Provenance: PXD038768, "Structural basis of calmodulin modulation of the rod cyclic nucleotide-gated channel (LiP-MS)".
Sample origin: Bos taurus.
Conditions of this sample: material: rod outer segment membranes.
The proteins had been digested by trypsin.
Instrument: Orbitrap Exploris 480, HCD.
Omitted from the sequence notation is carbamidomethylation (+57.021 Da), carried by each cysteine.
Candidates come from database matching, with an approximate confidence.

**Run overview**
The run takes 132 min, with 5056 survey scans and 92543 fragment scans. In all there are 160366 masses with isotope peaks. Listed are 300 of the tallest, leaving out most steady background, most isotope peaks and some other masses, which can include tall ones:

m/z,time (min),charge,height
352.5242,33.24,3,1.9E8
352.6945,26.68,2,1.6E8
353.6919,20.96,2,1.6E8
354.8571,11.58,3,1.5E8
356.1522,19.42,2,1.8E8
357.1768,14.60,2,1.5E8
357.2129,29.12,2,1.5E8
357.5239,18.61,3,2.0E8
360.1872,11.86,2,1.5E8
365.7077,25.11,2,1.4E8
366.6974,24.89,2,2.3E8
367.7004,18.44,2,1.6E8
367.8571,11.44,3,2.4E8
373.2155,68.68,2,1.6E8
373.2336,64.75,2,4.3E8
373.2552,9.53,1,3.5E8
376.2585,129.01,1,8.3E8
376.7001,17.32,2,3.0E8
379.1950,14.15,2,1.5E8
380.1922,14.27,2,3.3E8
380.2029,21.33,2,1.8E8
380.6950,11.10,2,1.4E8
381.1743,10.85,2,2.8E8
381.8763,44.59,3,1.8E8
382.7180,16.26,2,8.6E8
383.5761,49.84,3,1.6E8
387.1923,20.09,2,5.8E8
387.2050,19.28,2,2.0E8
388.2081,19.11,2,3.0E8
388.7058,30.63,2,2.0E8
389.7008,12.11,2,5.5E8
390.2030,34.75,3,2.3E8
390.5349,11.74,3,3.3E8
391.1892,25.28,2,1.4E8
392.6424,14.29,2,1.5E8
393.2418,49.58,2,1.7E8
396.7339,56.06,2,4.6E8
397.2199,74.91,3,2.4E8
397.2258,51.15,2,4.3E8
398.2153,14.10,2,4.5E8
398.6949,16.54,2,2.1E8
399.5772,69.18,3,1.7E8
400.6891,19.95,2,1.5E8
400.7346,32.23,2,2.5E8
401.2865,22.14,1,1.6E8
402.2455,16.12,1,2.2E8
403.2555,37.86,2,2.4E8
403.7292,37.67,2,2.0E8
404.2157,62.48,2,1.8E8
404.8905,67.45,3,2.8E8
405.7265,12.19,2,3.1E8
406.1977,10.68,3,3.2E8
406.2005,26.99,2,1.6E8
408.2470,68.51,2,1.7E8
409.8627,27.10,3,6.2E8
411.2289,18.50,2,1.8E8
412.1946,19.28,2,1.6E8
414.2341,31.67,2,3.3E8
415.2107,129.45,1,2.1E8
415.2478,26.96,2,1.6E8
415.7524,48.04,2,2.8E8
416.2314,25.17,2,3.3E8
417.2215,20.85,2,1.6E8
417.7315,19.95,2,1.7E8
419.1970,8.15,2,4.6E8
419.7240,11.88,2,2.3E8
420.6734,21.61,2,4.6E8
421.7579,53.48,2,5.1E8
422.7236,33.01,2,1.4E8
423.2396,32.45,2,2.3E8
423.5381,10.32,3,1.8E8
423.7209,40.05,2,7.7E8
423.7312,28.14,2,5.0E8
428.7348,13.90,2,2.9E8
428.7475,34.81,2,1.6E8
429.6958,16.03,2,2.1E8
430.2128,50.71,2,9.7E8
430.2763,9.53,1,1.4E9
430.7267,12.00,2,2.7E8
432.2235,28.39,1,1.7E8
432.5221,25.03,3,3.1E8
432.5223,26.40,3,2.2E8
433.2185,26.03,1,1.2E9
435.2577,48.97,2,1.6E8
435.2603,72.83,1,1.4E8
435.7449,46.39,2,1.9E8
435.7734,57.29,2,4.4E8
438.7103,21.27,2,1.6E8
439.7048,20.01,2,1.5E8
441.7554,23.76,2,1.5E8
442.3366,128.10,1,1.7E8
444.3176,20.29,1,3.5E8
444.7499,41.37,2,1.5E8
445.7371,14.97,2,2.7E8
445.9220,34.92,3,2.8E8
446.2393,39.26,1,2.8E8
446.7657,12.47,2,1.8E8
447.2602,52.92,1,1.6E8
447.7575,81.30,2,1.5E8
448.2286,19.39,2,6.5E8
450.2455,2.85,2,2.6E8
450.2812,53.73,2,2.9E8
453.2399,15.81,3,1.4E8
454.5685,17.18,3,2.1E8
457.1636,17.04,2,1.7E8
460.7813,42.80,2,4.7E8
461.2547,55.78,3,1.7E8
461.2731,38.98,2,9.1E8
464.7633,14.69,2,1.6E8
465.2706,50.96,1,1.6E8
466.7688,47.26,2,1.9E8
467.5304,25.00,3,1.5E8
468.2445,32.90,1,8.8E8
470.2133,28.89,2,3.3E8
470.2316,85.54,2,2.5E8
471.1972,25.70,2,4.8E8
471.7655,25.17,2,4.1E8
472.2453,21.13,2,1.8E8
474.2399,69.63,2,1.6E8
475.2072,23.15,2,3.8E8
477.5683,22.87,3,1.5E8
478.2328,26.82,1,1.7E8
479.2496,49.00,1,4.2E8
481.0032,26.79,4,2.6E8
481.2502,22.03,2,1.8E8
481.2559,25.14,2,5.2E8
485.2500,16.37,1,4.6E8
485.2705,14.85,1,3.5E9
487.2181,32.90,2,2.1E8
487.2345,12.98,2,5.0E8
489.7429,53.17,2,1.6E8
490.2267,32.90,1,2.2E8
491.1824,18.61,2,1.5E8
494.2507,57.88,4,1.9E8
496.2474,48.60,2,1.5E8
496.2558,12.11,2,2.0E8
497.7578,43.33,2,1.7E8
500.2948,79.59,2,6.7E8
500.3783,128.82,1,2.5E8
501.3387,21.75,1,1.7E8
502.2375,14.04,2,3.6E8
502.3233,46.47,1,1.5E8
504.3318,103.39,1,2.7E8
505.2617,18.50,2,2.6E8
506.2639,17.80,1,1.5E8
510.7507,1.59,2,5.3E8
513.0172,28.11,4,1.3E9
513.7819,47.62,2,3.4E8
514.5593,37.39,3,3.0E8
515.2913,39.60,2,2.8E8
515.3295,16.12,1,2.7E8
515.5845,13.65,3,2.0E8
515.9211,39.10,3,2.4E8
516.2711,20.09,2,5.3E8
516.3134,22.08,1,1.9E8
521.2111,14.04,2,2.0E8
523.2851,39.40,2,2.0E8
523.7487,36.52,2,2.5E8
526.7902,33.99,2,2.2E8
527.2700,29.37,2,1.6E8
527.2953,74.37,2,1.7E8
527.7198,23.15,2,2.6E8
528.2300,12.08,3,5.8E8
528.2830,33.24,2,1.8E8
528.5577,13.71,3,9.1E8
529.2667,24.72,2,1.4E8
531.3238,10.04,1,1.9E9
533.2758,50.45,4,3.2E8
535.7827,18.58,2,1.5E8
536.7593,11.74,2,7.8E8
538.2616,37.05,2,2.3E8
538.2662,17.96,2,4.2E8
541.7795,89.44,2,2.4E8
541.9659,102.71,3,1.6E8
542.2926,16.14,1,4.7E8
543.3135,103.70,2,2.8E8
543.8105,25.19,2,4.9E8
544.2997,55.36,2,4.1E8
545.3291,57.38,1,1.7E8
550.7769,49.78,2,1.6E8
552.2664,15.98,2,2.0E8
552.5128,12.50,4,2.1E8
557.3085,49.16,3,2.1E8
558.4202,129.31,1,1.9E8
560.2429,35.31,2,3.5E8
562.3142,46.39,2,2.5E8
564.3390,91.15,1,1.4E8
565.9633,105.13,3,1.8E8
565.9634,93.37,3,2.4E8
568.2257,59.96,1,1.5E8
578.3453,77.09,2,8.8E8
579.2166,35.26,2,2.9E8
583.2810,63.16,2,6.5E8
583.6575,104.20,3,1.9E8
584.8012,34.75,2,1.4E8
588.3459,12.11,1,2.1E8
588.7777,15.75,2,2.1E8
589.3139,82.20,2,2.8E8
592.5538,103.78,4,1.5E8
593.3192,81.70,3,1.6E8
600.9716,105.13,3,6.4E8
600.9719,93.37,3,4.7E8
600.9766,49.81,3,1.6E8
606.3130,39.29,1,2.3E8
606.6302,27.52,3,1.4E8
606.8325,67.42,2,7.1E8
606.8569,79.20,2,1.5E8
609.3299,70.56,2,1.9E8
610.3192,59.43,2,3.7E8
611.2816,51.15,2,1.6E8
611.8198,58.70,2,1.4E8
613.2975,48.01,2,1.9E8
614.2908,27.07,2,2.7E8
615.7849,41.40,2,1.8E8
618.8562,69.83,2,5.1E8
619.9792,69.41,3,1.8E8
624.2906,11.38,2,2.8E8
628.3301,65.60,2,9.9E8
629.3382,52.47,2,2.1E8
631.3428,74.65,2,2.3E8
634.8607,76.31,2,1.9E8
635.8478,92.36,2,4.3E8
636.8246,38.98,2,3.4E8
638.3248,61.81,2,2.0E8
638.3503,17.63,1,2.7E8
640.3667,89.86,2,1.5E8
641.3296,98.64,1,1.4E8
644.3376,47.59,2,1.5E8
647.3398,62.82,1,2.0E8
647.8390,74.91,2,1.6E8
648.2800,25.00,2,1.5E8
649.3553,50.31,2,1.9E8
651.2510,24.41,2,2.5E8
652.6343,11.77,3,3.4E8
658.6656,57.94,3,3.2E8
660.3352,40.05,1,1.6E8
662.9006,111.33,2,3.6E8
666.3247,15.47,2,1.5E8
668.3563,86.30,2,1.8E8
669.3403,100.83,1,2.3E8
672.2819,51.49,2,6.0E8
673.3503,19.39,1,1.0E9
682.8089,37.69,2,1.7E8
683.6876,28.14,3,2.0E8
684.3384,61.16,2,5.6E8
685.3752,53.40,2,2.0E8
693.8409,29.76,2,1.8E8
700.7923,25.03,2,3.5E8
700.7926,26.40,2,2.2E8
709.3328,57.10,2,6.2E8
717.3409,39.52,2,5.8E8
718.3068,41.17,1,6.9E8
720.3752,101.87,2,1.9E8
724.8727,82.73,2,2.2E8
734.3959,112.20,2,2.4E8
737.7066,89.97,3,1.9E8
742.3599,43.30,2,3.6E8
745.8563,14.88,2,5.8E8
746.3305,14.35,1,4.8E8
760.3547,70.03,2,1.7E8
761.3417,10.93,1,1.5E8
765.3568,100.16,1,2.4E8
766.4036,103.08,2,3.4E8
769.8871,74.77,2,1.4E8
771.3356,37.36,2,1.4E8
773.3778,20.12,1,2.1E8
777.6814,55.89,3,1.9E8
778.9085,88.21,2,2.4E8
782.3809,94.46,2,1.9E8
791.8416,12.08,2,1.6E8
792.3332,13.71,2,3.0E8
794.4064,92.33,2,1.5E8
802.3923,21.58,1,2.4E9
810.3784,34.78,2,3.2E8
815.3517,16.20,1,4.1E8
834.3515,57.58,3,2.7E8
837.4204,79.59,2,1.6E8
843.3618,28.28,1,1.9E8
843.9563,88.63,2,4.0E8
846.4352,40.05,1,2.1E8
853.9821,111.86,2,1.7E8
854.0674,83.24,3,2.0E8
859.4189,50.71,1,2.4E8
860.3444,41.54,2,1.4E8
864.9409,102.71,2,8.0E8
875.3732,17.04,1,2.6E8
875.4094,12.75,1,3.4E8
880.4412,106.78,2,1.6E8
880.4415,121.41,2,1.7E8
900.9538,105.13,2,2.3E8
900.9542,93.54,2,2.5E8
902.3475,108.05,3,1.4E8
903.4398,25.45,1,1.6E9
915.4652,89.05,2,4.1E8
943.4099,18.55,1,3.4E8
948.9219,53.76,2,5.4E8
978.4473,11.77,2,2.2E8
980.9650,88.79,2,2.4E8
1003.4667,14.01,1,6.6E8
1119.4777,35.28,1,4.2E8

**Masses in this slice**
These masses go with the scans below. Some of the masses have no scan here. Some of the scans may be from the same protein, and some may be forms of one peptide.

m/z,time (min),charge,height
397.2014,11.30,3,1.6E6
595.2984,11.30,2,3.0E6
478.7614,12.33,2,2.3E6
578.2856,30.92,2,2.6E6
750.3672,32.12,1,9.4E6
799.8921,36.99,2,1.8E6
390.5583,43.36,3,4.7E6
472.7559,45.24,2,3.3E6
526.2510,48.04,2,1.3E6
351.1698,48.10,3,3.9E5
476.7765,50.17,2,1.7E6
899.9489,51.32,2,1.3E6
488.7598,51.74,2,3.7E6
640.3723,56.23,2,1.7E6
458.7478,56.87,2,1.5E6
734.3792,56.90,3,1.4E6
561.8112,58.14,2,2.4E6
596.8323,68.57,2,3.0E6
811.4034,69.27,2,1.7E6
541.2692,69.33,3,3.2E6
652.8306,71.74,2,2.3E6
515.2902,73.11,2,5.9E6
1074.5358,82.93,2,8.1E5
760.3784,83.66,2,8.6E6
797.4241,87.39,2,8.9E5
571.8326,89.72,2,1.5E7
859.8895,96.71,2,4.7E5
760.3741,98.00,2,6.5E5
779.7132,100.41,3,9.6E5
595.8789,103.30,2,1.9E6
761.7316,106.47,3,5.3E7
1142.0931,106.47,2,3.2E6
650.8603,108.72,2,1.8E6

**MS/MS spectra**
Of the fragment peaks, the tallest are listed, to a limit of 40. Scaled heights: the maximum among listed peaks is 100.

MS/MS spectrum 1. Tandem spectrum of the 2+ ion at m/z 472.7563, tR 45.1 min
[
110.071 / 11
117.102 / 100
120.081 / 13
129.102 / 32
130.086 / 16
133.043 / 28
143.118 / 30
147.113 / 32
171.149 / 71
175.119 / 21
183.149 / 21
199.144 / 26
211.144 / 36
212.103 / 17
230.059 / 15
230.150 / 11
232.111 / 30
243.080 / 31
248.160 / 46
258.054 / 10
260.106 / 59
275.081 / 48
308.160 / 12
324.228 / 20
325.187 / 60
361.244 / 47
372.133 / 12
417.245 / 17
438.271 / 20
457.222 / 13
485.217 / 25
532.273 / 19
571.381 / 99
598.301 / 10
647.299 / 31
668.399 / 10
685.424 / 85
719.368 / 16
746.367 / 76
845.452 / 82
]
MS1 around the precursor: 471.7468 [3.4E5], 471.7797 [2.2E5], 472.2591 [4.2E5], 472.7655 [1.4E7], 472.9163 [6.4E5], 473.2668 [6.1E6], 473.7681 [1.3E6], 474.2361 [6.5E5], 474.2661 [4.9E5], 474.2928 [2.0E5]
What each peak is:
mz,ion
175.119,y1 +R
417.245,y3 +IE
532.273,y4 +D
647.299,y5 +D
746.367,y6 +V
199.144,b2 +VV
171.149,a2
Proposed peptide: VVVDDIER (99%)

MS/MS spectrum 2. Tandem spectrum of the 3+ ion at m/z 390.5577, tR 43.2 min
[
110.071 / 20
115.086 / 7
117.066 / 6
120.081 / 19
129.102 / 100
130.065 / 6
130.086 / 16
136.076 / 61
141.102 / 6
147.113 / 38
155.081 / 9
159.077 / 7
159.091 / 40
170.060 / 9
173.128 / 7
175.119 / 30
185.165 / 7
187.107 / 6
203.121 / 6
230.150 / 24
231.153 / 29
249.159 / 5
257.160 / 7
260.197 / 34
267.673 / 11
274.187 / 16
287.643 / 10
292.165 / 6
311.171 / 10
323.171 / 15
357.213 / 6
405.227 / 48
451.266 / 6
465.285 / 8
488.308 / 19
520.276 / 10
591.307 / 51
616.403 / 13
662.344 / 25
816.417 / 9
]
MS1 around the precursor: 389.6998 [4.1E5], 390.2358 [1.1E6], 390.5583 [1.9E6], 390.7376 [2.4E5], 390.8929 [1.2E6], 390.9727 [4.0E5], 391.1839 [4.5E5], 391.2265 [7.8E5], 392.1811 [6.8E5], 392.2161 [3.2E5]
What each peak is:
mz,ion
175.119,y1 +R
274.187,y2 +V
405.227,y3 +M
591.307,y4 +W
662.344,y5 +A
816.417,y7 +GP
129.102,b2++ +KK
257.160,y2-NH3
287.643,y4-NH3++
155.081,internal PG
323.171,internal PGPA
159.091,imm W
Proposed peptide: KKPGPAWMVR (99%)

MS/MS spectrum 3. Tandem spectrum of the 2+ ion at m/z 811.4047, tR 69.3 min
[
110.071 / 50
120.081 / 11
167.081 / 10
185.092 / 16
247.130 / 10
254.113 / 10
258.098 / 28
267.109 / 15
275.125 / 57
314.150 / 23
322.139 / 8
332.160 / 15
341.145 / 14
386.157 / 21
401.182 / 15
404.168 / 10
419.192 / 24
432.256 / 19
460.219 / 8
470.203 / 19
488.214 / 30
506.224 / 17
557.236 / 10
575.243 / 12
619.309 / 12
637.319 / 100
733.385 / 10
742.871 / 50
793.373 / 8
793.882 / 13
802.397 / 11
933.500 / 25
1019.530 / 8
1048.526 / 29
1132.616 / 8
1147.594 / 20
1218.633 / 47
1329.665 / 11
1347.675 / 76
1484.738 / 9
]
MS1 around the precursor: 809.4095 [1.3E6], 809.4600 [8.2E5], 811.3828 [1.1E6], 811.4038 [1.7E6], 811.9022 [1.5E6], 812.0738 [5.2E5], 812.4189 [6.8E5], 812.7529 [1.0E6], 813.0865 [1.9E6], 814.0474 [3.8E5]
What each peak is:
mz,ion
432.256,y4
733.385,y7 +VSD
933.500,y9 +SI
1048.526,y10 +D
1147.594,y11 +V
1218.633,y12 +A
1347.675,y13 +E
1484.738,y14 +H
742.871,y14++
275.125,b2 +HH
404.168,b3 +E
1329.665,y13-H2O
386.157,b3-H2O
247.130,a2
802.397,prec-H2O++
267.109,internal HE
110.071,imm H
Proposed peptide: HHEAVDSIVSDISGR (90%)

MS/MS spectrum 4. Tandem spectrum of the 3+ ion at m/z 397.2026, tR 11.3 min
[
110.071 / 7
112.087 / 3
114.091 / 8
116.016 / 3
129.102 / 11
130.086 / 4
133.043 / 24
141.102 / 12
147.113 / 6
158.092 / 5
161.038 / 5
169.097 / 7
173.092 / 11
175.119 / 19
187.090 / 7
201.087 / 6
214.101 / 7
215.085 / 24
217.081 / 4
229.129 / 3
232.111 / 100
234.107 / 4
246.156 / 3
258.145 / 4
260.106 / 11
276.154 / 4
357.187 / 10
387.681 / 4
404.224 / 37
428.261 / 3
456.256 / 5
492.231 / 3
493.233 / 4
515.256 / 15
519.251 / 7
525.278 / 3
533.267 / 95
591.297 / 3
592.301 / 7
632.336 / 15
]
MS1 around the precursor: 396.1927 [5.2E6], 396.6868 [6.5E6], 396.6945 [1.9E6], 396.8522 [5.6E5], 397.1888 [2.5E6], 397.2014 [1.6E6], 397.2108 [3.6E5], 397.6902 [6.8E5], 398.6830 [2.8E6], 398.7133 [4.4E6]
What each peak is:
mz,ion
175.119,y1 +R
519.251,y4 +SQE
357.187,b3 +RAE
456.256,b4 +V
158.092,y1-NH3
525.278,b5-H2O
428.261,a4
112.087,imm R-NH3
Proposed peptide: RAEVSQSQER (90%)

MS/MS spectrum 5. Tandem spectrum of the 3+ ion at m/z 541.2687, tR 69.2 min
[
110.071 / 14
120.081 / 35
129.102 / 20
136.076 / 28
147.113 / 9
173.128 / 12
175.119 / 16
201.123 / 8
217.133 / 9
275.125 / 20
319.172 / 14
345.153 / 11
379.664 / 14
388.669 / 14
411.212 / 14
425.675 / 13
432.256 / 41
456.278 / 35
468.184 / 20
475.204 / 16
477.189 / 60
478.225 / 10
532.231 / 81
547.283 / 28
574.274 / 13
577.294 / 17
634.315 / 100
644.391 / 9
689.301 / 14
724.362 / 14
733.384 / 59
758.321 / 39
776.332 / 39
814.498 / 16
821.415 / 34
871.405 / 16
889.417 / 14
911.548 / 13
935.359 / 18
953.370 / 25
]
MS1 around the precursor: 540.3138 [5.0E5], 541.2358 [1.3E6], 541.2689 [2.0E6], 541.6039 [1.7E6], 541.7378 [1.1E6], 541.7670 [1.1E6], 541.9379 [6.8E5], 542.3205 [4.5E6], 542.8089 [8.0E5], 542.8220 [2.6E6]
Same neutral mass as scan 3, in a different charge state and at about the same time. Shared peaks include that scan's b2, y4 and y7.
What each peak is:
mz,ion
175.119,y1 +R
319.172,y3 +SG
432.256,y4 +I
547.283,y5 +D
634.315,y6 +S
733.384,y7 +V
275.125,b2 +HH
475.204,b4 +EA
574.274,b5 +V
689.301,b6 +D
345.153,b6++
776.332,b7 +S
388.669,b7++
889.417,b8 +I
758.321,b7-H2O
379.664,b7-H2O++
871.405,b8-H2O
173.128,internal SI-CO
201.123,internal SI
110.071,imm H
Proposed peptide: HHEAVDSIVSDISGR (99%)

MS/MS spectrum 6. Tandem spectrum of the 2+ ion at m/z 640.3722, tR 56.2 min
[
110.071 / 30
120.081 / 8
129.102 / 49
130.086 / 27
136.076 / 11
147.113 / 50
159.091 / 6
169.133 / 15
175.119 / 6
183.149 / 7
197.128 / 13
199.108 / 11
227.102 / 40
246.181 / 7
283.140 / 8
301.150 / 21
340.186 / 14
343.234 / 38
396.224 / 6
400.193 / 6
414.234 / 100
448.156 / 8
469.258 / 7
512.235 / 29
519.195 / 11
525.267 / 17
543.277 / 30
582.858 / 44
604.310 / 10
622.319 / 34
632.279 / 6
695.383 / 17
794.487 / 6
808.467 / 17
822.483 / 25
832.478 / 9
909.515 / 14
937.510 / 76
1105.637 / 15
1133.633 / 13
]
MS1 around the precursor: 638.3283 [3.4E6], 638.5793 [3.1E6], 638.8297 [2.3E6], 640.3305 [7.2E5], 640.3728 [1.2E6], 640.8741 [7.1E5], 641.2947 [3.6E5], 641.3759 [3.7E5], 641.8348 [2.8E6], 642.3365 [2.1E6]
What each peak is:
mz,ion
147.113,y1 +K
246.181,y2 +V
343.234,y3 +P
582.858,y10++
400.193,b3 +DQR
695.383,b6 +PVV
808.467,b7 +L
937.510,b8 +E
469.258,b8++
1133.633,b10 +PV
129.102,y1-H2O
130.086,y1-NH3
396.224,b7-NH3++
909.515,a8
1105.637,a10
340.186,internal LEP
Proposed peptide: DQRPVVLEPVK (99%)

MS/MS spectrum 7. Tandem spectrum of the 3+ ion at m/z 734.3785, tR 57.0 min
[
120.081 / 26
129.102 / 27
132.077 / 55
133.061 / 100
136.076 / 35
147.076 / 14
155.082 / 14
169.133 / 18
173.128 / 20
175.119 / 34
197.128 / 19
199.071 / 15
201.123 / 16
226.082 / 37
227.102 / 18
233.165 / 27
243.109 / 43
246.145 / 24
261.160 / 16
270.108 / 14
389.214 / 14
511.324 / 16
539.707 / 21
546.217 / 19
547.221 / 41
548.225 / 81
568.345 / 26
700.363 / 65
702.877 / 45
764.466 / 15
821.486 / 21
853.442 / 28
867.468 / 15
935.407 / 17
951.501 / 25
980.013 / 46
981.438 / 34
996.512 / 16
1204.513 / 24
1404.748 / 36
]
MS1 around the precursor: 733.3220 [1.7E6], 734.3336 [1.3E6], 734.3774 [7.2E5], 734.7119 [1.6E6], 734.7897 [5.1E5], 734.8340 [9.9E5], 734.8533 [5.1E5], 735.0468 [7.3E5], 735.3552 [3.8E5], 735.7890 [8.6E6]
What each peak is:
mz,ion
511.324,y5
568.345,y6 +G
764.466,y8 +PV
821.486,y9 +G
1404.748,y14
702.877,y14++
853.442,y17++ +ATE
951.501,y19++ +PV
980.013,y20++ +G
243.109,b2 +NQ
129.102,y1-H2O
226.082,b2-NH3
Proposed peptide: NQGPVATEPDKDQGPVGPGPLK (90%)

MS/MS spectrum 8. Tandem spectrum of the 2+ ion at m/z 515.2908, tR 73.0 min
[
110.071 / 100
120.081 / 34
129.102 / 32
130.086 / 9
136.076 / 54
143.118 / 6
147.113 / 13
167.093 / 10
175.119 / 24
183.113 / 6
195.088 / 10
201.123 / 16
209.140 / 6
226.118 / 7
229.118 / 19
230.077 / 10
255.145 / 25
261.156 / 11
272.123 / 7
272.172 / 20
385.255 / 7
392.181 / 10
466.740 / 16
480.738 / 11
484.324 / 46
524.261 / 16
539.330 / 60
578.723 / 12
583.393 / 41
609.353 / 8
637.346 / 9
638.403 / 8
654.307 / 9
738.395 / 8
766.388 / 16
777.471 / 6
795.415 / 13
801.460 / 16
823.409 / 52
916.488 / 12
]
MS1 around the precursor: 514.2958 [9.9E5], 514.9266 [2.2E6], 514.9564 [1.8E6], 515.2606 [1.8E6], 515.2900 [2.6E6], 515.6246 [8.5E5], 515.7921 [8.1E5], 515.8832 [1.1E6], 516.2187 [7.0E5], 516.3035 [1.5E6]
What each peak is:
mz,ion
175.119,y1 +R
272.172,y2 +P
539.330,y5 +PIG
638.403,y6 +V
801.460,y7 +Y
916.488,y8 +D
229.118,b2 +LD
392.181,b3 +Y
255.145,y2-NH3
201.123,a2
136.076,imm Y
Proposed peptide: LDYVPIGPR (98%)

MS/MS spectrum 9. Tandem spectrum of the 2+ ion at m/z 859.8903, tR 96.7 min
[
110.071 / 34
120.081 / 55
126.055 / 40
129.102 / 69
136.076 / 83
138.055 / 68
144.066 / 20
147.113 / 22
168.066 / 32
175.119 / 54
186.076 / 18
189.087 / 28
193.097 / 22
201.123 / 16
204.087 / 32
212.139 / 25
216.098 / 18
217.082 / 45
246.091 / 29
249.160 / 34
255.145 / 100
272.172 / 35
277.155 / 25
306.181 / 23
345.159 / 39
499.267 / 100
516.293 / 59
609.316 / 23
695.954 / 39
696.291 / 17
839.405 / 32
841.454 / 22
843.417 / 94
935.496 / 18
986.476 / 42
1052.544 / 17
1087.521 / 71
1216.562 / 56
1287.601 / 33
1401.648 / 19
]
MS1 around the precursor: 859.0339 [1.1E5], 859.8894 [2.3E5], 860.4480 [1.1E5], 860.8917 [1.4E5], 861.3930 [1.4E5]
What each peak is:
mz,ion
175.119,y1 +R
609.316,y4 +WTF
839.405,y6 +TE
986.476,y7 +F
1087.521,y8 +T
1216.562,y9 +E
1287.601,y10 +A
1401.648,y11 +N
217.082,b2 +SE
189.087,a2
120.081,imm F
Proposed peptide: SETNAETFTEWTFR (99%)

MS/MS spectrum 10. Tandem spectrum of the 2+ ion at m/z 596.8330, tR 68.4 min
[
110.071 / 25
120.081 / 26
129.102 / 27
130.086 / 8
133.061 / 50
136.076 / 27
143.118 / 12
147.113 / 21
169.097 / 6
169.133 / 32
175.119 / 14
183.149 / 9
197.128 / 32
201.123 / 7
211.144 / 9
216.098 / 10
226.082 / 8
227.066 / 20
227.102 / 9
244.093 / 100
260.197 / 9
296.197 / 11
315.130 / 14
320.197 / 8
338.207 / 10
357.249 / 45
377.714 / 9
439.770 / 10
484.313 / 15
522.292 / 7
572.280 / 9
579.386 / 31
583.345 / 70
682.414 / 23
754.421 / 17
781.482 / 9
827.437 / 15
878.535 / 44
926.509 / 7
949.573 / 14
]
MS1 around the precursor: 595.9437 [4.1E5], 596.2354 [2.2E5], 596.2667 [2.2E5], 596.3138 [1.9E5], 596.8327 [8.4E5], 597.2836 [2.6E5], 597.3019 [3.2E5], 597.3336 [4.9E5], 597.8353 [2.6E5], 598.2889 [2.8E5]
What each peak is:
mz,ion
147.113,y1 +K
260.197,y2 +L
357.249,y3 +P
583.345,y5 +PE
682.414,y6 +V
781.482,y7 +V
878.535,y8 +P
439.770,y8++
949.573,y9 +A
244.093,b2 +DQ
315.130,b3 +A
129.102,y1-H2O
130.086,y1-NH3
226.082,b2-H2O
227.066,b2-NH3
216.098,a2
169.097,internal AP
169.133,internal PV-CO
183.149,internal PL-CO
197.128,internal PV
211.144,internal PL
227.102,internal PE
296.197,internal PVV
522.292,internal PVVPE
Proposed peptide: DQAPVVPEPLK (99%)

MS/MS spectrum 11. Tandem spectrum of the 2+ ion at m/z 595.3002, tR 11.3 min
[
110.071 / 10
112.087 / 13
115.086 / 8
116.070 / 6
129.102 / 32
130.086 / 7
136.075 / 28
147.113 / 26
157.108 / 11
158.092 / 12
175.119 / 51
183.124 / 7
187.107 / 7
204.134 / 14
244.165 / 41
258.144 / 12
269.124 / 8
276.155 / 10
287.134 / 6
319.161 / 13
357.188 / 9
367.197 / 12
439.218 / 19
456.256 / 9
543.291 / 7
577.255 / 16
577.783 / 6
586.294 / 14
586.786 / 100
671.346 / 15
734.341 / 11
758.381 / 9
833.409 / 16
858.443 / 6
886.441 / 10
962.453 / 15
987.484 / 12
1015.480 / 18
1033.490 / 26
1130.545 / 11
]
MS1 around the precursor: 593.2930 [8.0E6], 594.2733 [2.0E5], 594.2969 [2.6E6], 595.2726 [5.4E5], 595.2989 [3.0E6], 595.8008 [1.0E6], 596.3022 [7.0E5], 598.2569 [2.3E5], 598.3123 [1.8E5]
The same neutral mass as scan 4, in a different charge state and at about the same time. The peaks in common include that scan's b3, b4 and y1.
What each peak is:
mz,ion
175.119,y1 +R
734.341,y6
833.409,y7 +V
962.453,y8 +E
1033.490,y9 +A
357.188,b3 +RAE
456.256,b4 +V
543.291,b5 +S
671.346,b6 +Q
758.381,b7 +S
886.441,b8 +Q
1015.480,b9 +E
157.108,y1-H2O
158.092,y1-NH3
287.134,y2-NH3
858.443,a8
987.484,a9
586.294,prec-H2O++
586.786,prec-NH3++
187.107,internal VS
112.087,imm R-NH3
Proposed peptide: RAEVSQSQER (99%)

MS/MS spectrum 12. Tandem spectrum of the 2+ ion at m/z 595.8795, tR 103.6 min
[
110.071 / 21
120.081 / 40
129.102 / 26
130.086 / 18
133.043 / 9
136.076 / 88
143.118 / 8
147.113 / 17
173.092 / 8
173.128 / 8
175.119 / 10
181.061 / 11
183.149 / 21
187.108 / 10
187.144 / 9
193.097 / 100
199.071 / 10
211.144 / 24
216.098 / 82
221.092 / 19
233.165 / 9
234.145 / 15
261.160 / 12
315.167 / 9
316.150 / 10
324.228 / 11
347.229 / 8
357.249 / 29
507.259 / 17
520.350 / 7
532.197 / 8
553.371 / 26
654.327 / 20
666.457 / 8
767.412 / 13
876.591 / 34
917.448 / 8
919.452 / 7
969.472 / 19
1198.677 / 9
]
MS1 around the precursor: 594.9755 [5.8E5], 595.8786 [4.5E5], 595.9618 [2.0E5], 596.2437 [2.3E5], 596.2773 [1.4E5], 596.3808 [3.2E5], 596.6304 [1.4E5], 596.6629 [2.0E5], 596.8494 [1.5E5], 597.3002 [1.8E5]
What each peak is:
mz,ion
147.113,y1 +K
357.249,y3 +PL
553.371,y5 +PV
666.457,y6 +I
876.591,y8 +PI
216.098,b2 +SQ
315.167,b3 +V
129.102,y1-H2O
130.086,y1-NH3
199.071,b2-NH3
324.228,internal PII
520.350,internal PIIPV
Proposed peptide: SQVPIIPVPLK (95%)

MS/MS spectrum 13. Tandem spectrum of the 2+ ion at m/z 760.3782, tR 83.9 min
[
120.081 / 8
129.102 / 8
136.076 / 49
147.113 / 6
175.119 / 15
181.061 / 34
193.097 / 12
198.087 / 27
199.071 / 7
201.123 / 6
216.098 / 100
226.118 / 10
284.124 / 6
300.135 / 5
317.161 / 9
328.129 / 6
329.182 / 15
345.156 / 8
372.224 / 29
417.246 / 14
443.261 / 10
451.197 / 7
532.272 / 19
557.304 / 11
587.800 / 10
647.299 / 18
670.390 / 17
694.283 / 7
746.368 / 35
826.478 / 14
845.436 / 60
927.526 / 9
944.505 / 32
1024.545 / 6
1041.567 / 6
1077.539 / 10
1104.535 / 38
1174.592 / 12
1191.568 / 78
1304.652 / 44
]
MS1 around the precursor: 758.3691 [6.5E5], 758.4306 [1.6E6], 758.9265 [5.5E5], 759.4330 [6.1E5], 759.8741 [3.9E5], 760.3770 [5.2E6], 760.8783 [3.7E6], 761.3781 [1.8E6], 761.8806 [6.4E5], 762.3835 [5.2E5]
Against scan 1, the neutral mass is about 575.24 Da heavier. Recurring here: scan 1's y1, y3, y4, y5 and y6.
What each peak is:
mz,ion
175.119,y1 +R
417.246,y3 +IE
532.272,y4 +D
647.299,y5 +D
746.368,y6 +V
845.436,y7 +V
944.505,y8 +V
1104.535,y9 +C
1191.568,y10 +S
1304.652,y11 +L
216.098,b2 +SQ
329.182,b3 +L
198.087,b2-H2O
199.071,b2-NH3
201.123,internal LS
Proposed peptide: SQLSCVVVDDIER (99%)

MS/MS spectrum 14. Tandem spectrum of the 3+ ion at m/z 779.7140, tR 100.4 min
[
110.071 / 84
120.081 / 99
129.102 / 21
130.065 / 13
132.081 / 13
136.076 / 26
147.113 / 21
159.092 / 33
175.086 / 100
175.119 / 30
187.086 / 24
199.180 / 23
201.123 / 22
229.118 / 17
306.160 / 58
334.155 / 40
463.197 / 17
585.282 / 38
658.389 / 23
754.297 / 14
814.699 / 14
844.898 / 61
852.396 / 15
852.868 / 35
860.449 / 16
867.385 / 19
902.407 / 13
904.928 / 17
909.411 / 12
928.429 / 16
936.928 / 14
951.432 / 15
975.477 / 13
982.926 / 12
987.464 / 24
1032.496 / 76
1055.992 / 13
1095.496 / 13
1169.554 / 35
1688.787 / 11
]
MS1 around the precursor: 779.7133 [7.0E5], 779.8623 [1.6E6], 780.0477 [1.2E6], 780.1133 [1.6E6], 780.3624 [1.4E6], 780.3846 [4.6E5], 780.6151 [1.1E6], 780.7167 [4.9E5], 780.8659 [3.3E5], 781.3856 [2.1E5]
What each peak is:
mz,ion
147.113,y1 +K
936.928,y16++
1055.992,y18++ +TH
852.868,b15++
909.411,b16++ +I
982.926,b17++ +M(+15.99)
129.102,y1-H2O
904.928,y16-CH4SO++
199.180,a2
110.071,imm H
120.081,imm F
Proposed peptide: IITHPNFNGNTLDNDIM(+15.99)LIK + a potassium ion in place of a proton (+37.956 Da) (site open) (40%)

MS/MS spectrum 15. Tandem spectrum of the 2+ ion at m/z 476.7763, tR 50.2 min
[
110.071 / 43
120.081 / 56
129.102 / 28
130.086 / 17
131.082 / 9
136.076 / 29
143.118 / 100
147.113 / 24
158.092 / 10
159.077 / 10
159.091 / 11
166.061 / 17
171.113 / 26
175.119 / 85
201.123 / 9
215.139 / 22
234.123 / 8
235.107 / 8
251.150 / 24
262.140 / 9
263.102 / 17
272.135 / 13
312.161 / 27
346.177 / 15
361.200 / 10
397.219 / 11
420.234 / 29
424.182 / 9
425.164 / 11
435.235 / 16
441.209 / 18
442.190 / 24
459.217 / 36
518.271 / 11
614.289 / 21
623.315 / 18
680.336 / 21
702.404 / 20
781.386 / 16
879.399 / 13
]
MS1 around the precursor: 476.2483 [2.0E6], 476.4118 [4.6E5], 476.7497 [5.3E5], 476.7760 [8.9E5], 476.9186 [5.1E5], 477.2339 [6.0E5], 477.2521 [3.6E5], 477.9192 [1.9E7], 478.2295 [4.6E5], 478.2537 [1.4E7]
What each peak is:
mz,ion
147.113,y1 +K
262.140,y2 +D
702.404,y6
420.234,y7++ +H
251.150,b2 +IH
129.102,y1-H2O
130.086,y1-NH3
110.071,imm H
Proposed peptide: IHLEVVDK (99%)

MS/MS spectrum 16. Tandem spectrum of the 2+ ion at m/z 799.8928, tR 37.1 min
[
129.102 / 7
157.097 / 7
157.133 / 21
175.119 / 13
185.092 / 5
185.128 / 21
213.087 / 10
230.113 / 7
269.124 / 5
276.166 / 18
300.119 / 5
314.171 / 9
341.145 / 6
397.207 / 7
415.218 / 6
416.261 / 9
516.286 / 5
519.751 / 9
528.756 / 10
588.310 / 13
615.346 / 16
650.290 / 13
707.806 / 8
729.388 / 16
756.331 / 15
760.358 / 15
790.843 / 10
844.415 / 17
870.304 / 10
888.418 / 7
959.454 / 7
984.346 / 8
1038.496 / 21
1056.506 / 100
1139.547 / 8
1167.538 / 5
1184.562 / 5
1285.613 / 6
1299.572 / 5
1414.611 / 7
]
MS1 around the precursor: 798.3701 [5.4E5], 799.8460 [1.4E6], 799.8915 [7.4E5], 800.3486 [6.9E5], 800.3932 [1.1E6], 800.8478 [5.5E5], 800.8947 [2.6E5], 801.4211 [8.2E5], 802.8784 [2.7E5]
What each peak is:
mz,ion
175.119,y1 +R
416.261,y4 +AVA
588.310,y6 +GD
760.358,y8 +GD
888.418,y9 +Q
959.454,y10 +A
1056.506,y11 +P
528.756,y11++
1184.562,y12 +Q
1285.613,y13 +T
185.128,b2 +AI
314.171,b3 +E
415.218,b4 +T
1038.496,y11-H2O
519.751,y11-H2O++
1167.538,y12-NH3
397.207,b4-H2O
157.133,a2
230.113,internal TQ
Proposed peptide: AIETQPAQGDGDAVAR (99%)

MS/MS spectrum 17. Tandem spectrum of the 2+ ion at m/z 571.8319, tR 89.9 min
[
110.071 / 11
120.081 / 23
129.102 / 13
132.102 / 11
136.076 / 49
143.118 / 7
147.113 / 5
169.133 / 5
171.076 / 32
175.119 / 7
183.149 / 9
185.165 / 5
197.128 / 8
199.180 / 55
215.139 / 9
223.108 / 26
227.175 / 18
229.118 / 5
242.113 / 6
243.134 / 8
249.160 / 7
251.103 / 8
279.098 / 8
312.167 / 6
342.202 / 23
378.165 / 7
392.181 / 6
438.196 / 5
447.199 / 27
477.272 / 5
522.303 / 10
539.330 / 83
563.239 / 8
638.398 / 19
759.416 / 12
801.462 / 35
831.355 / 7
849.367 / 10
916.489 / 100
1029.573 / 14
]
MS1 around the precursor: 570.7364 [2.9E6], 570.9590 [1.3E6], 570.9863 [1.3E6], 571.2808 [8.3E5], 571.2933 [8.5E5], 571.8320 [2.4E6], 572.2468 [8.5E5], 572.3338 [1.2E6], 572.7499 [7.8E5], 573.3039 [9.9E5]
Compared with scan 8, this peptide measures about 113.08 Da heavier. The peaks in common include that scan's y1, y5, y6, y7 and y8. Shifted by that mass: scan 8's b2 to 342.202 (b3 here).
What each peak is:
mz,ion
175.119,y1 +R
539.330,y5
638.398,y6 +V
801.462,y7 +Y
916.489,y8 +D
1029.573,y9 +L
227.175,b2 +LL
342.202,b3 +D
312.167,y3-NH3
522.303,y5-NH3
199.180,a2
169.133,internal VP-CO
197.128,internal VP
229.118,internal LD
251.103,internal DY-CO
279.098,internal DY
378.165,internal DYV
392.181,internal LDY
136.076,imm Y
Proposed peptide: LLDYVPIGPR (99%)

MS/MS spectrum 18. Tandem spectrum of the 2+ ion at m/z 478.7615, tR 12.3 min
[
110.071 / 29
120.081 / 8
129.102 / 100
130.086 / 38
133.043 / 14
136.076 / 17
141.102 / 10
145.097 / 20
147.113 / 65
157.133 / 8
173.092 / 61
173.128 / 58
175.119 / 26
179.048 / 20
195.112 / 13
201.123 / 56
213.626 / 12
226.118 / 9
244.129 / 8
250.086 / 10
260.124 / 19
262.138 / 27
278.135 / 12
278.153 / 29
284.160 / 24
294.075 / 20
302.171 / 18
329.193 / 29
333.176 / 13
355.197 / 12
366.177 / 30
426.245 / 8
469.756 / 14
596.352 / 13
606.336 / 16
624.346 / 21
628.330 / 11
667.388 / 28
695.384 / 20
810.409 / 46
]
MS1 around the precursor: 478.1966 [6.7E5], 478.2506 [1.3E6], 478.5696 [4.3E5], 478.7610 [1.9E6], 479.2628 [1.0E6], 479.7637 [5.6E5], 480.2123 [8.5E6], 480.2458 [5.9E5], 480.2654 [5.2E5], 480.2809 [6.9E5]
What each peak is:
mz,ion
147.113,y1 +K
262.138,y2 +D
333.176,y3 +A
628.330,y6 +PPT
329.193,b3 +RTA
426.245,b4 +P
213.626,b4++
624.346,b6 +PT
695.384,b7 +A
810.409,b8 +D
129.102,y1-H2O
130.086,y1-NH3
244.129,y2-H2O
606.336,b6-H2O
596.352,a6
667.388,a7
469.756,prec-H2O++
Proposed peptide: RTAPPTADK (99%)

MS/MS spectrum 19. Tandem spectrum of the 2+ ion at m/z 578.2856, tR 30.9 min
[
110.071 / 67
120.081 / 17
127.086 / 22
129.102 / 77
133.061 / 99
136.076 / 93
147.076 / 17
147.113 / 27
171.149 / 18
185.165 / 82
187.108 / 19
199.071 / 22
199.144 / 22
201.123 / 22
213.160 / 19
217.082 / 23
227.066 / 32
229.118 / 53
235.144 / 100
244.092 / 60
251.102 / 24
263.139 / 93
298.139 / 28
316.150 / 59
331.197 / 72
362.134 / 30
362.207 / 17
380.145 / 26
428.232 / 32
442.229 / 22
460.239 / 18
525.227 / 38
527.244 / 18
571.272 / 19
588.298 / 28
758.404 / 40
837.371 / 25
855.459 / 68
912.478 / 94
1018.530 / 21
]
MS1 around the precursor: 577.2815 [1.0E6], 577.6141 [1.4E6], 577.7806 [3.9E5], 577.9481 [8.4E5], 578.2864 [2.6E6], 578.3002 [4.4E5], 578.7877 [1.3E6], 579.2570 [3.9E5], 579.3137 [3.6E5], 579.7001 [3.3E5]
What each peak is:
mz,ion
147.113,y1 +K
331.197,y3 +PS
460.239,y4 +E
588.298,y5 +Q
758.404,y7 +GI
855.459,y8 +P
428.232,y8++
912.478,y9 +G
244.092,b2 +DQ
129.102,y1-H2O
442.229,y4-H2O
571.272,y5-NH3
227.066,b2-NH3
Proposed peptide: DQGPGIQEPSK (99%)

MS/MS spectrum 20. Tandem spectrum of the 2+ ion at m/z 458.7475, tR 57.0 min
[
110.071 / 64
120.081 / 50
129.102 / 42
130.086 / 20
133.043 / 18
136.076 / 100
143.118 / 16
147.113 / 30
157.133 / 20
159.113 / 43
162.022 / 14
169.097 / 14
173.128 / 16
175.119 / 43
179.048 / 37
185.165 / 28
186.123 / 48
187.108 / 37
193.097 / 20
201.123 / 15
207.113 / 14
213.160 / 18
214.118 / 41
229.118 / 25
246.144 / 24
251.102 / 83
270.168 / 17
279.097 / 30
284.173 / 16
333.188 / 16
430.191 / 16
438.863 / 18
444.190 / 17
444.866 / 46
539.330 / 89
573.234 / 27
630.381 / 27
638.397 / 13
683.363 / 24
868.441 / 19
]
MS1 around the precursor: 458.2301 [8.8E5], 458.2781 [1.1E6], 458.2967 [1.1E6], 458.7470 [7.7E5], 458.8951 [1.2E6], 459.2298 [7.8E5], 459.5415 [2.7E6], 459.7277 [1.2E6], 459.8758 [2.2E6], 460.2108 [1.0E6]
What each peak is:
mz,ion
175.119,y1 +R
539.330,y5
270.168,y5++
638.397,y6 +V
279.097,b2 +DY
251.102,a2
136.076,imm Y
Proposed peptide: DYVPIGPR (40%)

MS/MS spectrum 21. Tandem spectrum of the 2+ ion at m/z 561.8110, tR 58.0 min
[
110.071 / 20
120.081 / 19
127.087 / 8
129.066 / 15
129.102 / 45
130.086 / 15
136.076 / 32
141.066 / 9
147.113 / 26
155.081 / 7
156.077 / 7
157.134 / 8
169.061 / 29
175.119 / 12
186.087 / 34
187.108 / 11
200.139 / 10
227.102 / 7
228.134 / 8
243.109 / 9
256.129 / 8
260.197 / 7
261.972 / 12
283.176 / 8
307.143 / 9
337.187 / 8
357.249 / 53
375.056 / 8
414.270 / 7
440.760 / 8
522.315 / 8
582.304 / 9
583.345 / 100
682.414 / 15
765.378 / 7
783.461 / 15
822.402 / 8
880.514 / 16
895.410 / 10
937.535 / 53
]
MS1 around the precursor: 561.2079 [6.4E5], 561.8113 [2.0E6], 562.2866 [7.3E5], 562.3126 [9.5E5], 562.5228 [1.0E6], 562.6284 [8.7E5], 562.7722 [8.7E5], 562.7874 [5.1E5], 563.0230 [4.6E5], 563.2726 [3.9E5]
What each peak is:
mz,ion
147.113,y1 +K
260.197,y2 +L
357.249,y3 +P
583.345,y5 +PE
682.414,y6 +V
783.461,y7 +T
880.514,y8 +P
440.760,y8++
937.535,y9 +G
186.087,b2 +GQ
243.109,b3 +G
129.102,y1-H2O
130.086,y1-NH3
169.061,b2-NH3
127.087,internal GP-CO
155.081,internal GP
227.102,internal PE
256.129,internal GPT
Proposed peptide: GQGPTVPEPLK (99%)

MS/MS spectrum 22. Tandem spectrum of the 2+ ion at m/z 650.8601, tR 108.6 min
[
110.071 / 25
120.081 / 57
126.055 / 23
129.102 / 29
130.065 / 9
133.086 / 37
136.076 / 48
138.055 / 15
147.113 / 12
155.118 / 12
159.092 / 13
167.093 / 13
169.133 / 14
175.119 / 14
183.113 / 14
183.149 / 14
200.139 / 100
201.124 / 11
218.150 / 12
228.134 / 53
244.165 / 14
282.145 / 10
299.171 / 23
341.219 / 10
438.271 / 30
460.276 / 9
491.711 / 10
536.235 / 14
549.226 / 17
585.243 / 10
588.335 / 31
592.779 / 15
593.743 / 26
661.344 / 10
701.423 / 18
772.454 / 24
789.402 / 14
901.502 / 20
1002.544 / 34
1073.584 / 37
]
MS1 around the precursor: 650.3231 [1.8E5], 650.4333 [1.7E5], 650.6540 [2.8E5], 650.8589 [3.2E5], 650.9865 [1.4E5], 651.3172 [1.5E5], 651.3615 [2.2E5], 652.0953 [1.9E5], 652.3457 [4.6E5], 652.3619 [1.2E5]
What each peak is:
mz,ion
147.113,y1 +K
218.150,y2 +A
460.276,y4 +LE
588.335,y6 +GA
701.423,y7 +L
772.454,y8 +A
901.502,y9 +E
1002.544,y10 +T
1073.584,y11 +A
228.134,b2 +NL
299.171,b3 +A
129.102,y1-H2O
201.124,y2-NH3
282.145,b3-NH3
200.139,a2
Proposed peptide: NLATEALGALEAK (99%)

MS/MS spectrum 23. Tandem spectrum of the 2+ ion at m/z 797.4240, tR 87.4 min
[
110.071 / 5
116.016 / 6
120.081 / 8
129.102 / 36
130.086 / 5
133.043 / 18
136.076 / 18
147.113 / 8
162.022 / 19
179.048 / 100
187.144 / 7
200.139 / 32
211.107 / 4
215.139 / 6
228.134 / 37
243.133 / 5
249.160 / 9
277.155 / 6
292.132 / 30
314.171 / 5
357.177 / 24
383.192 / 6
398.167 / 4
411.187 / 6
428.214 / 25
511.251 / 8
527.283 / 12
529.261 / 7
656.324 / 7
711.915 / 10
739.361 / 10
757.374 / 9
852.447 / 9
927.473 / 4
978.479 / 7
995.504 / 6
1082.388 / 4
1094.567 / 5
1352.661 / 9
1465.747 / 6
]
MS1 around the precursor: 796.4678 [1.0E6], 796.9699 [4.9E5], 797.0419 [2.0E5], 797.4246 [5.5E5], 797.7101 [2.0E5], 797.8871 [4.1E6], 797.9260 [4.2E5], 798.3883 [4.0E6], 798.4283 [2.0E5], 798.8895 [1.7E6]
What each peak is:
mz,ion
147.113,y1 +K
995.504,y8
1094.567,y9 +V
1352.661,y11 +EE
1465.747,y12 +L
978.479,b8
129.102,y1-H2O
130.086,y1-NH3
136.076,imm Y
Proposed peptide: KLEEVDTYLENLK (90%)

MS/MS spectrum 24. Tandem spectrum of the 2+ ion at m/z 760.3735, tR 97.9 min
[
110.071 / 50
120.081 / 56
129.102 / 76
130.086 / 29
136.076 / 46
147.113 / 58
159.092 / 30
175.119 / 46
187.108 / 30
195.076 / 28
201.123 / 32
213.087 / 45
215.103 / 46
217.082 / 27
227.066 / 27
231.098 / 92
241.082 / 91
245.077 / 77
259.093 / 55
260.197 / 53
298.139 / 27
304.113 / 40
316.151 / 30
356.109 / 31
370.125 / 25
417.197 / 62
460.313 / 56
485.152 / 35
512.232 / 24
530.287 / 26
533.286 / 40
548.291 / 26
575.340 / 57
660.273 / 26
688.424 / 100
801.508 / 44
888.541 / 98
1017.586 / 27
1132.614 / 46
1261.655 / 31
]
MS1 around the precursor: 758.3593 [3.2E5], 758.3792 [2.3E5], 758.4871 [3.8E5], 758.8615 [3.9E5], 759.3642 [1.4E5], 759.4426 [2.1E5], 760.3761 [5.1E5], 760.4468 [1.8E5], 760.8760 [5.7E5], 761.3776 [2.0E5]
What each peak is:
mz,ion
147.113,y1 +K
260.197,y2 +I
460.313,y4 +TV
575.340,y5 +D
688.424,y6 +L
801.508,y7 +I
888.541,y8 +S
1017.586,y9 +E
1132.614,y10 +D
1261.655,y11 +E
259.093,b2 +EE
129.102,y1-H2O
130.086,y1-NH3
241.082,b2-H2O
370.125,b3-H2O
485.152,b4-H2O
231.098,a2
201.123,internal SI
217.082,internal ES
227.066,internal ED-H2O
245.077,internal ED
298.139,internal DTV-H2O
316.151,internal DTV
Proposed peptide: EEEDESILDTVIK (99%)

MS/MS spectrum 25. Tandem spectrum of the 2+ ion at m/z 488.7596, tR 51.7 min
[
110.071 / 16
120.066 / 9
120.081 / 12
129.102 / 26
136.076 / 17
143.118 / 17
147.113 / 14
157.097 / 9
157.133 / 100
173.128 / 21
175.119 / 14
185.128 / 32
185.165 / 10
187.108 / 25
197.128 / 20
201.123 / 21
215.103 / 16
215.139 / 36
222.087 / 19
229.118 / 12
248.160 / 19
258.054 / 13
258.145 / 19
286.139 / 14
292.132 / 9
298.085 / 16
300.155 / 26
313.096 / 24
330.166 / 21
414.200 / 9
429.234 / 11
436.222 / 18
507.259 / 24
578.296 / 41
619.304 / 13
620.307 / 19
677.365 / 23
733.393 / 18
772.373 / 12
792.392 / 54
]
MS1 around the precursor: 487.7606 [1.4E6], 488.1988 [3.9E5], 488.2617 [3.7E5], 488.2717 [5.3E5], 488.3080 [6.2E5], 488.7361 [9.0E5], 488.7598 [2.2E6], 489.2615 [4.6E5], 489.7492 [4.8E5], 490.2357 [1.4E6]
What each peak is:
mz,ion
147.113,y1 +K
248.160,y2 +T
436.222,y4 +GM
507.259,y5 +A
578.296,y6 +A
677.365,y7 +V
792.392,y8 +D
185.128,b2 +AL
300.155,b3 +D
129.102,y1-H2O
157.133,a2
187.108,internal DV-CO
201.123,internal LD-CO
215.103,internal DV
229.118,internal LD
286.139,internal DVA
Proposed peptide: ALDVAAGMTK (99%)

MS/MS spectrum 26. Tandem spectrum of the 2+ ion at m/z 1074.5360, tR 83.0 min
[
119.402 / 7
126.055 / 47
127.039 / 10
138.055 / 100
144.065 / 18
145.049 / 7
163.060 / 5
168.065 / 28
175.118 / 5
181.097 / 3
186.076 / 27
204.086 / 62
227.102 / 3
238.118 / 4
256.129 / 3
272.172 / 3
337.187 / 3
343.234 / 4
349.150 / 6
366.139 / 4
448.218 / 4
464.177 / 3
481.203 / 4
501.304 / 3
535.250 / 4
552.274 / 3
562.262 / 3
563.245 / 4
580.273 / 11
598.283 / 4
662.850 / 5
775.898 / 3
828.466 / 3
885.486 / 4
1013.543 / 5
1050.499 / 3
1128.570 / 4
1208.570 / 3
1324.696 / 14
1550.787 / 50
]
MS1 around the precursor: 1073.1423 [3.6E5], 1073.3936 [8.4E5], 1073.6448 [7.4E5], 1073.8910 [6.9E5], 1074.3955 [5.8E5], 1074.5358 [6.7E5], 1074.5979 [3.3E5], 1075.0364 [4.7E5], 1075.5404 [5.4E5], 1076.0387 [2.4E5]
What each peak is:
mz,ion
343.234,y3 +PVK
501.304,y5 +SA
828.466,y8 +PMV
885.486,y9 +G
1013.543,y10 +Q
1128.570,y11 +D
1324.696,y13 +PV
662.850,y13++
1550.787,y15 +PE
775.898,y15++
598.283,b6
481.203,b5-H2O
580.273,b6-H2O
238.118,internal GPT-H2O
256.129,internal GPT
Proposed peptide: DQGPTVPEPVDQGPMVSAPVK (90%)

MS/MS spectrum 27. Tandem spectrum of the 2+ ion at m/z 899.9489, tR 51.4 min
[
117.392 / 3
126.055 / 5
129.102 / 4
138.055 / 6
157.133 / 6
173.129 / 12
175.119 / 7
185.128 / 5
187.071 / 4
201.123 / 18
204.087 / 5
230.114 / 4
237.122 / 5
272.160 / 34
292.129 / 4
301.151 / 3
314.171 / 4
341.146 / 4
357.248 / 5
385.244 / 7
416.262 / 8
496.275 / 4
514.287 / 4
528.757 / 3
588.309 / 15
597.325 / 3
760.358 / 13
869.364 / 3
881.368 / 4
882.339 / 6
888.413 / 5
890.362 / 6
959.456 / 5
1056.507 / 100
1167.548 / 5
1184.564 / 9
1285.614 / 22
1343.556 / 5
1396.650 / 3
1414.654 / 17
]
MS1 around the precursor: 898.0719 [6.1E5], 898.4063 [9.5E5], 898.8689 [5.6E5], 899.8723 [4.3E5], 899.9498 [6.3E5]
Compared with scan 16, the neutral mass is about 200.11 Da heavier. The peaks in common include that scan's y6, y8, y9, y10, y11, y11++, y12 and y13. Shifted by that mass: that scan's b2 to 385.244 (b4 here), b3 to 514.287 (b5 here).
What each peak is:
mz,ion
175.119,y1 +R
416.262,y4 +AVA
588.309,y6 +GD
760.358,y8 +GD
888.413,y9 +Q
959.456,y10 +A
1056.507,y11 +P
528.757,y11++
1184.564,y12 +Q
1285.614,y13 +T
1414.654,y14 +E
201.123,b2 +TV
272.160,b3 +A
385.244,b4 +I
514.287,b5 +E
1167.548,y12-NH3
1396.650,y14-H2O
496.275,b5-H2O
597.325,b6-H2O
173.129,a2
357.248,a4
157.133,internal AI-CO
185.128,internal AI
187.071,internal DA
230.114,internal TQ
314.171,internal AIE
Proposed peptide: TVAIETQPAQGDGDAVAR (99%)

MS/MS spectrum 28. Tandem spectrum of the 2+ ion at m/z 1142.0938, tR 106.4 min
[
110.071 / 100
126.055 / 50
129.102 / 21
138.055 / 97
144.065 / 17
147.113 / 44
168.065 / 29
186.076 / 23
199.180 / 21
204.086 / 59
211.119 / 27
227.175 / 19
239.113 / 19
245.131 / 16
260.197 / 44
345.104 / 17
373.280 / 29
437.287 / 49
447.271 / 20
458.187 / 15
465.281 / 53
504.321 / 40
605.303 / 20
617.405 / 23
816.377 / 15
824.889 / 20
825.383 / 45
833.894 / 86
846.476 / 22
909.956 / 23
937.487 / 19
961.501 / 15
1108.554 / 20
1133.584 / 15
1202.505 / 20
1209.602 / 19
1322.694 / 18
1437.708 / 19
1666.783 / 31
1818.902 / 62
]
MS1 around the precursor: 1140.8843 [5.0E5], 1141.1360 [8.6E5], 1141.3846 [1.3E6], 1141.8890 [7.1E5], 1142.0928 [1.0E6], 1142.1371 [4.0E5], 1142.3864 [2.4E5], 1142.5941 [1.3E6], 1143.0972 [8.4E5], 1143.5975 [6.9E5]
What each peak is:
mz,ion
147.113,y1 +K
260.197,y2 +I
373.280,y3 +L
504.321,y4 +M
617.405,y5 +I
846.476,y7 +ND
961.501,y8 +D
1818.902,y16
909.956,y16++
227.175,b2 +II
465.281,b4 +TH
937.487,b8
1108.554,b10 +GN
1209.602,b11 +T
605.303,b11++
1322.694,b12 +L
1437.708,b13 +D
1666.783,b15 +ND
833.894,b15++
129.102,y1-H2O
447.271,b4-H2O
824.889,b15-H2O++
825.383,b15-NH3++
199.180,a2
437.287,a4
1133.584,prec-NH3++
211.119,internal TH-CO
239.113,internal TH
245.131,internal IM
345.104,internal DND
458.187,internal LDND
110.071,imm H
Proposed peptide: IITHPNFNGNTLDNDIMLIK (99%)

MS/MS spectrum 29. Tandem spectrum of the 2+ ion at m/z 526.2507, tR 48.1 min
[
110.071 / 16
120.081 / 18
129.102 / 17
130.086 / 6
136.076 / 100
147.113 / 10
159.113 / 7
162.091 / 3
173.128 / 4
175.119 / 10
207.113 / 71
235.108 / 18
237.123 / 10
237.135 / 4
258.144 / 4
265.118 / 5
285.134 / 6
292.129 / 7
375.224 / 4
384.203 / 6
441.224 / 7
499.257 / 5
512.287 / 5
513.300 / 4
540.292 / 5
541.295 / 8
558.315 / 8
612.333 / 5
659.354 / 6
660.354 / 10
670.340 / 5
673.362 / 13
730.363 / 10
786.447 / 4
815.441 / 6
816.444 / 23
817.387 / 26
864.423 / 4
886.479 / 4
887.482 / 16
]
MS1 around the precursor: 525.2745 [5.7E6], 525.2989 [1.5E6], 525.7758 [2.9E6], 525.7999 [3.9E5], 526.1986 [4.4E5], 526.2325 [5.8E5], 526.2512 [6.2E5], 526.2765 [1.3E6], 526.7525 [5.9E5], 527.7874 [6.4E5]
What each peak is:
mz,ion
175.119,y1 +R
558.315,y4 +FVH
730.363,y6 +GD
817.387,y7 +S
235.108,b2 +SF
207.113,a2
292.129,internal FSG
384.203,internal FVH
110.071,imm H
120.081,imm F
Proposed peptide: SFSGDFVHR (98%)

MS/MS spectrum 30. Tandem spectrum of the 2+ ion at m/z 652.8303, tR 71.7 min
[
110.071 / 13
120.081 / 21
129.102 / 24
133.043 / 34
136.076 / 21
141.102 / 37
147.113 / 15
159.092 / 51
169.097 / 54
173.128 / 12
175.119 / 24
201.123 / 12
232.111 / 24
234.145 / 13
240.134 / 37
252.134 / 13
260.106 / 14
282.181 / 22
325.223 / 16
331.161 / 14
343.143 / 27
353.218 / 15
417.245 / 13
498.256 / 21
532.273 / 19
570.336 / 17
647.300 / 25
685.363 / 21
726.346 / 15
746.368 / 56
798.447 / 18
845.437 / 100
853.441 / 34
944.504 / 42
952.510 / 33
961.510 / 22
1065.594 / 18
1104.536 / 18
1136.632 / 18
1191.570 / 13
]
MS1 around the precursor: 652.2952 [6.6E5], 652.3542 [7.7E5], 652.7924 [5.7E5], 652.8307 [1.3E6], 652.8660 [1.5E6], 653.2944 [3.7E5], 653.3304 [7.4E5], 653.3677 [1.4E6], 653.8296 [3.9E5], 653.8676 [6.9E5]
Compared with scan 13, this peptide measures about 215.10 Da lighter. The peaks in common include scan 13's y3, y4, y5, y6, y7, y8, y9 and y10.
What each peak is:
mz,ion
175.119,y1 +R
417.245,y3 +IE
532.273,y4 +D
647.300,y5 +D
746.368,y6 +V
845.437,y7 +V
944.504,y8 +V
1104.536,y9 +C
1191.570,y10 +S
201.123,b2 +LS
343.143,b3-H2O
173.128,a2
133.043,imm C(cam)
Proposed peptide: LSCVVVDDIER (99%)

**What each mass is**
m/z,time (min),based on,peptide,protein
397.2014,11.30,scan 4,RAEVSQSQER,MAP6
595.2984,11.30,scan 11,RAEVSQSQER,MAP6
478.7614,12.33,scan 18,RTAPPTADK,MAP6
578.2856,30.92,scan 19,DQGPGIQEPSK,MAP6
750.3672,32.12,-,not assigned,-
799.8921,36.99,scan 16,AIETQPAQGDGDAVAR,MAP6
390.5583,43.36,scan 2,KKPGPAWMVR,MAP6
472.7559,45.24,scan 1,VVVDDIER,NSF
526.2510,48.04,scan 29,SFSGDFVHR,TMEM87A
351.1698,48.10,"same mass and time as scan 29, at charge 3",SFSGDFVHR,TMEM87A
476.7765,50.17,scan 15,IHLEVVDK,SCN1B
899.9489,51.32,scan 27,TVAIETQPAQGDGDAVAR,MAP6
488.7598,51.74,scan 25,ALDVAAGMTK,REEP6
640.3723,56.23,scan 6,DQRPVVLEPVK,MAP6
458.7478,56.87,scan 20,DYVPIGPR (only a guess),"NSF, if the peptide is right"
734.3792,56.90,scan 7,NQGPVATEPDKDQGPVGPGPLK,MAP6
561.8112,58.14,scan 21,GQGPTVPEPLK,MAP6
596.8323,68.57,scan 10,DQAPVVPEPLK,MAP6
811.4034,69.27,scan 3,HHEAVDSIVSDISGR,REEP6
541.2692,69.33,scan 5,HHEAVDSIVSDISGR,REEP6
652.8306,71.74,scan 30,LSCVVVDDIER,NSF
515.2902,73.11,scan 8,LDYVPIGPR,NSF
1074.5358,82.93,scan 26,DQGPTVPEPVDQGPMVSAPVK,MAP6
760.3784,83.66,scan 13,SQLSCVVVDDIER,NSF
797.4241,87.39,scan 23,KLEEVDTYLENLK,TMEM87A
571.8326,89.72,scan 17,LLDYVPIGPR,NSF
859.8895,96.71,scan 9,SETNAETFTEWTFR,SCN1B
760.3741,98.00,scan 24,EEEDESILDTVIK,CPLX1
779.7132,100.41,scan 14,IITHPNFNGNTLDNDIM(+15.99)LIK + a potassium ion in place of a proton (+37.956 Da) (site open) (only a guess),"Trypsin (P00761) of Sus scrofa, a contaminant, if the peptide is right"
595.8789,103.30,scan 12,SQVPIIPVPLK,MAP6
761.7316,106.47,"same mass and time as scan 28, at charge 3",IITHPNFNGNTLDNDIMLIK,"Trypsin (P00761) of Sus scrofa, a contaminant"
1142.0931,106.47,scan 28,IITHPNFNGNTLDNDIMLIK,"Trypsin (P00761) of Sus scrofa, a contaminant"
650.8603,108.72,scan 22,NLATEALGALEAK,REEP6

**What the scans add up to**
- Scans 1, 8, 13, 17 and 30: 5 peptides of Vesicle-fusing ATPase (NSF, A0A3Q1LSE5). These scans cover residues 595-617 of its 771 residues. Scan 20 may belong here too.
- Scans 2, 4, 6, 7, 10, 11, 12, 16, 18, 19, 21, 26 and 27: 12 peptides of Microtubule associated protein 6 (MAP6, E1B919). These scans cover residues 58-75, 235-254, 577-585, 612-666, 806-826 and 836-857 of its 912 residues.
- Scans 3, 5, 22 and 25: 3 peptides of Receptor expression-enhancing protein (REEP6, A0AAA9TTE3). These scans cover residues 16-28 and 147-171 of its 211 residues.
- Scans 9 and 15: 2 peptides of Sodium channel regulatory subunit beta-1 (SCN1B, Q17QN4). These scans cover residues 47-60 and 142-149 of its 218 residues.
- Scans 23 and 29: 2 peptides of Transmembrane protein 87A (TMEM87A, A0AAA9TJA9). These scans cover residues 97-109 and 136-144 of its 556 residues.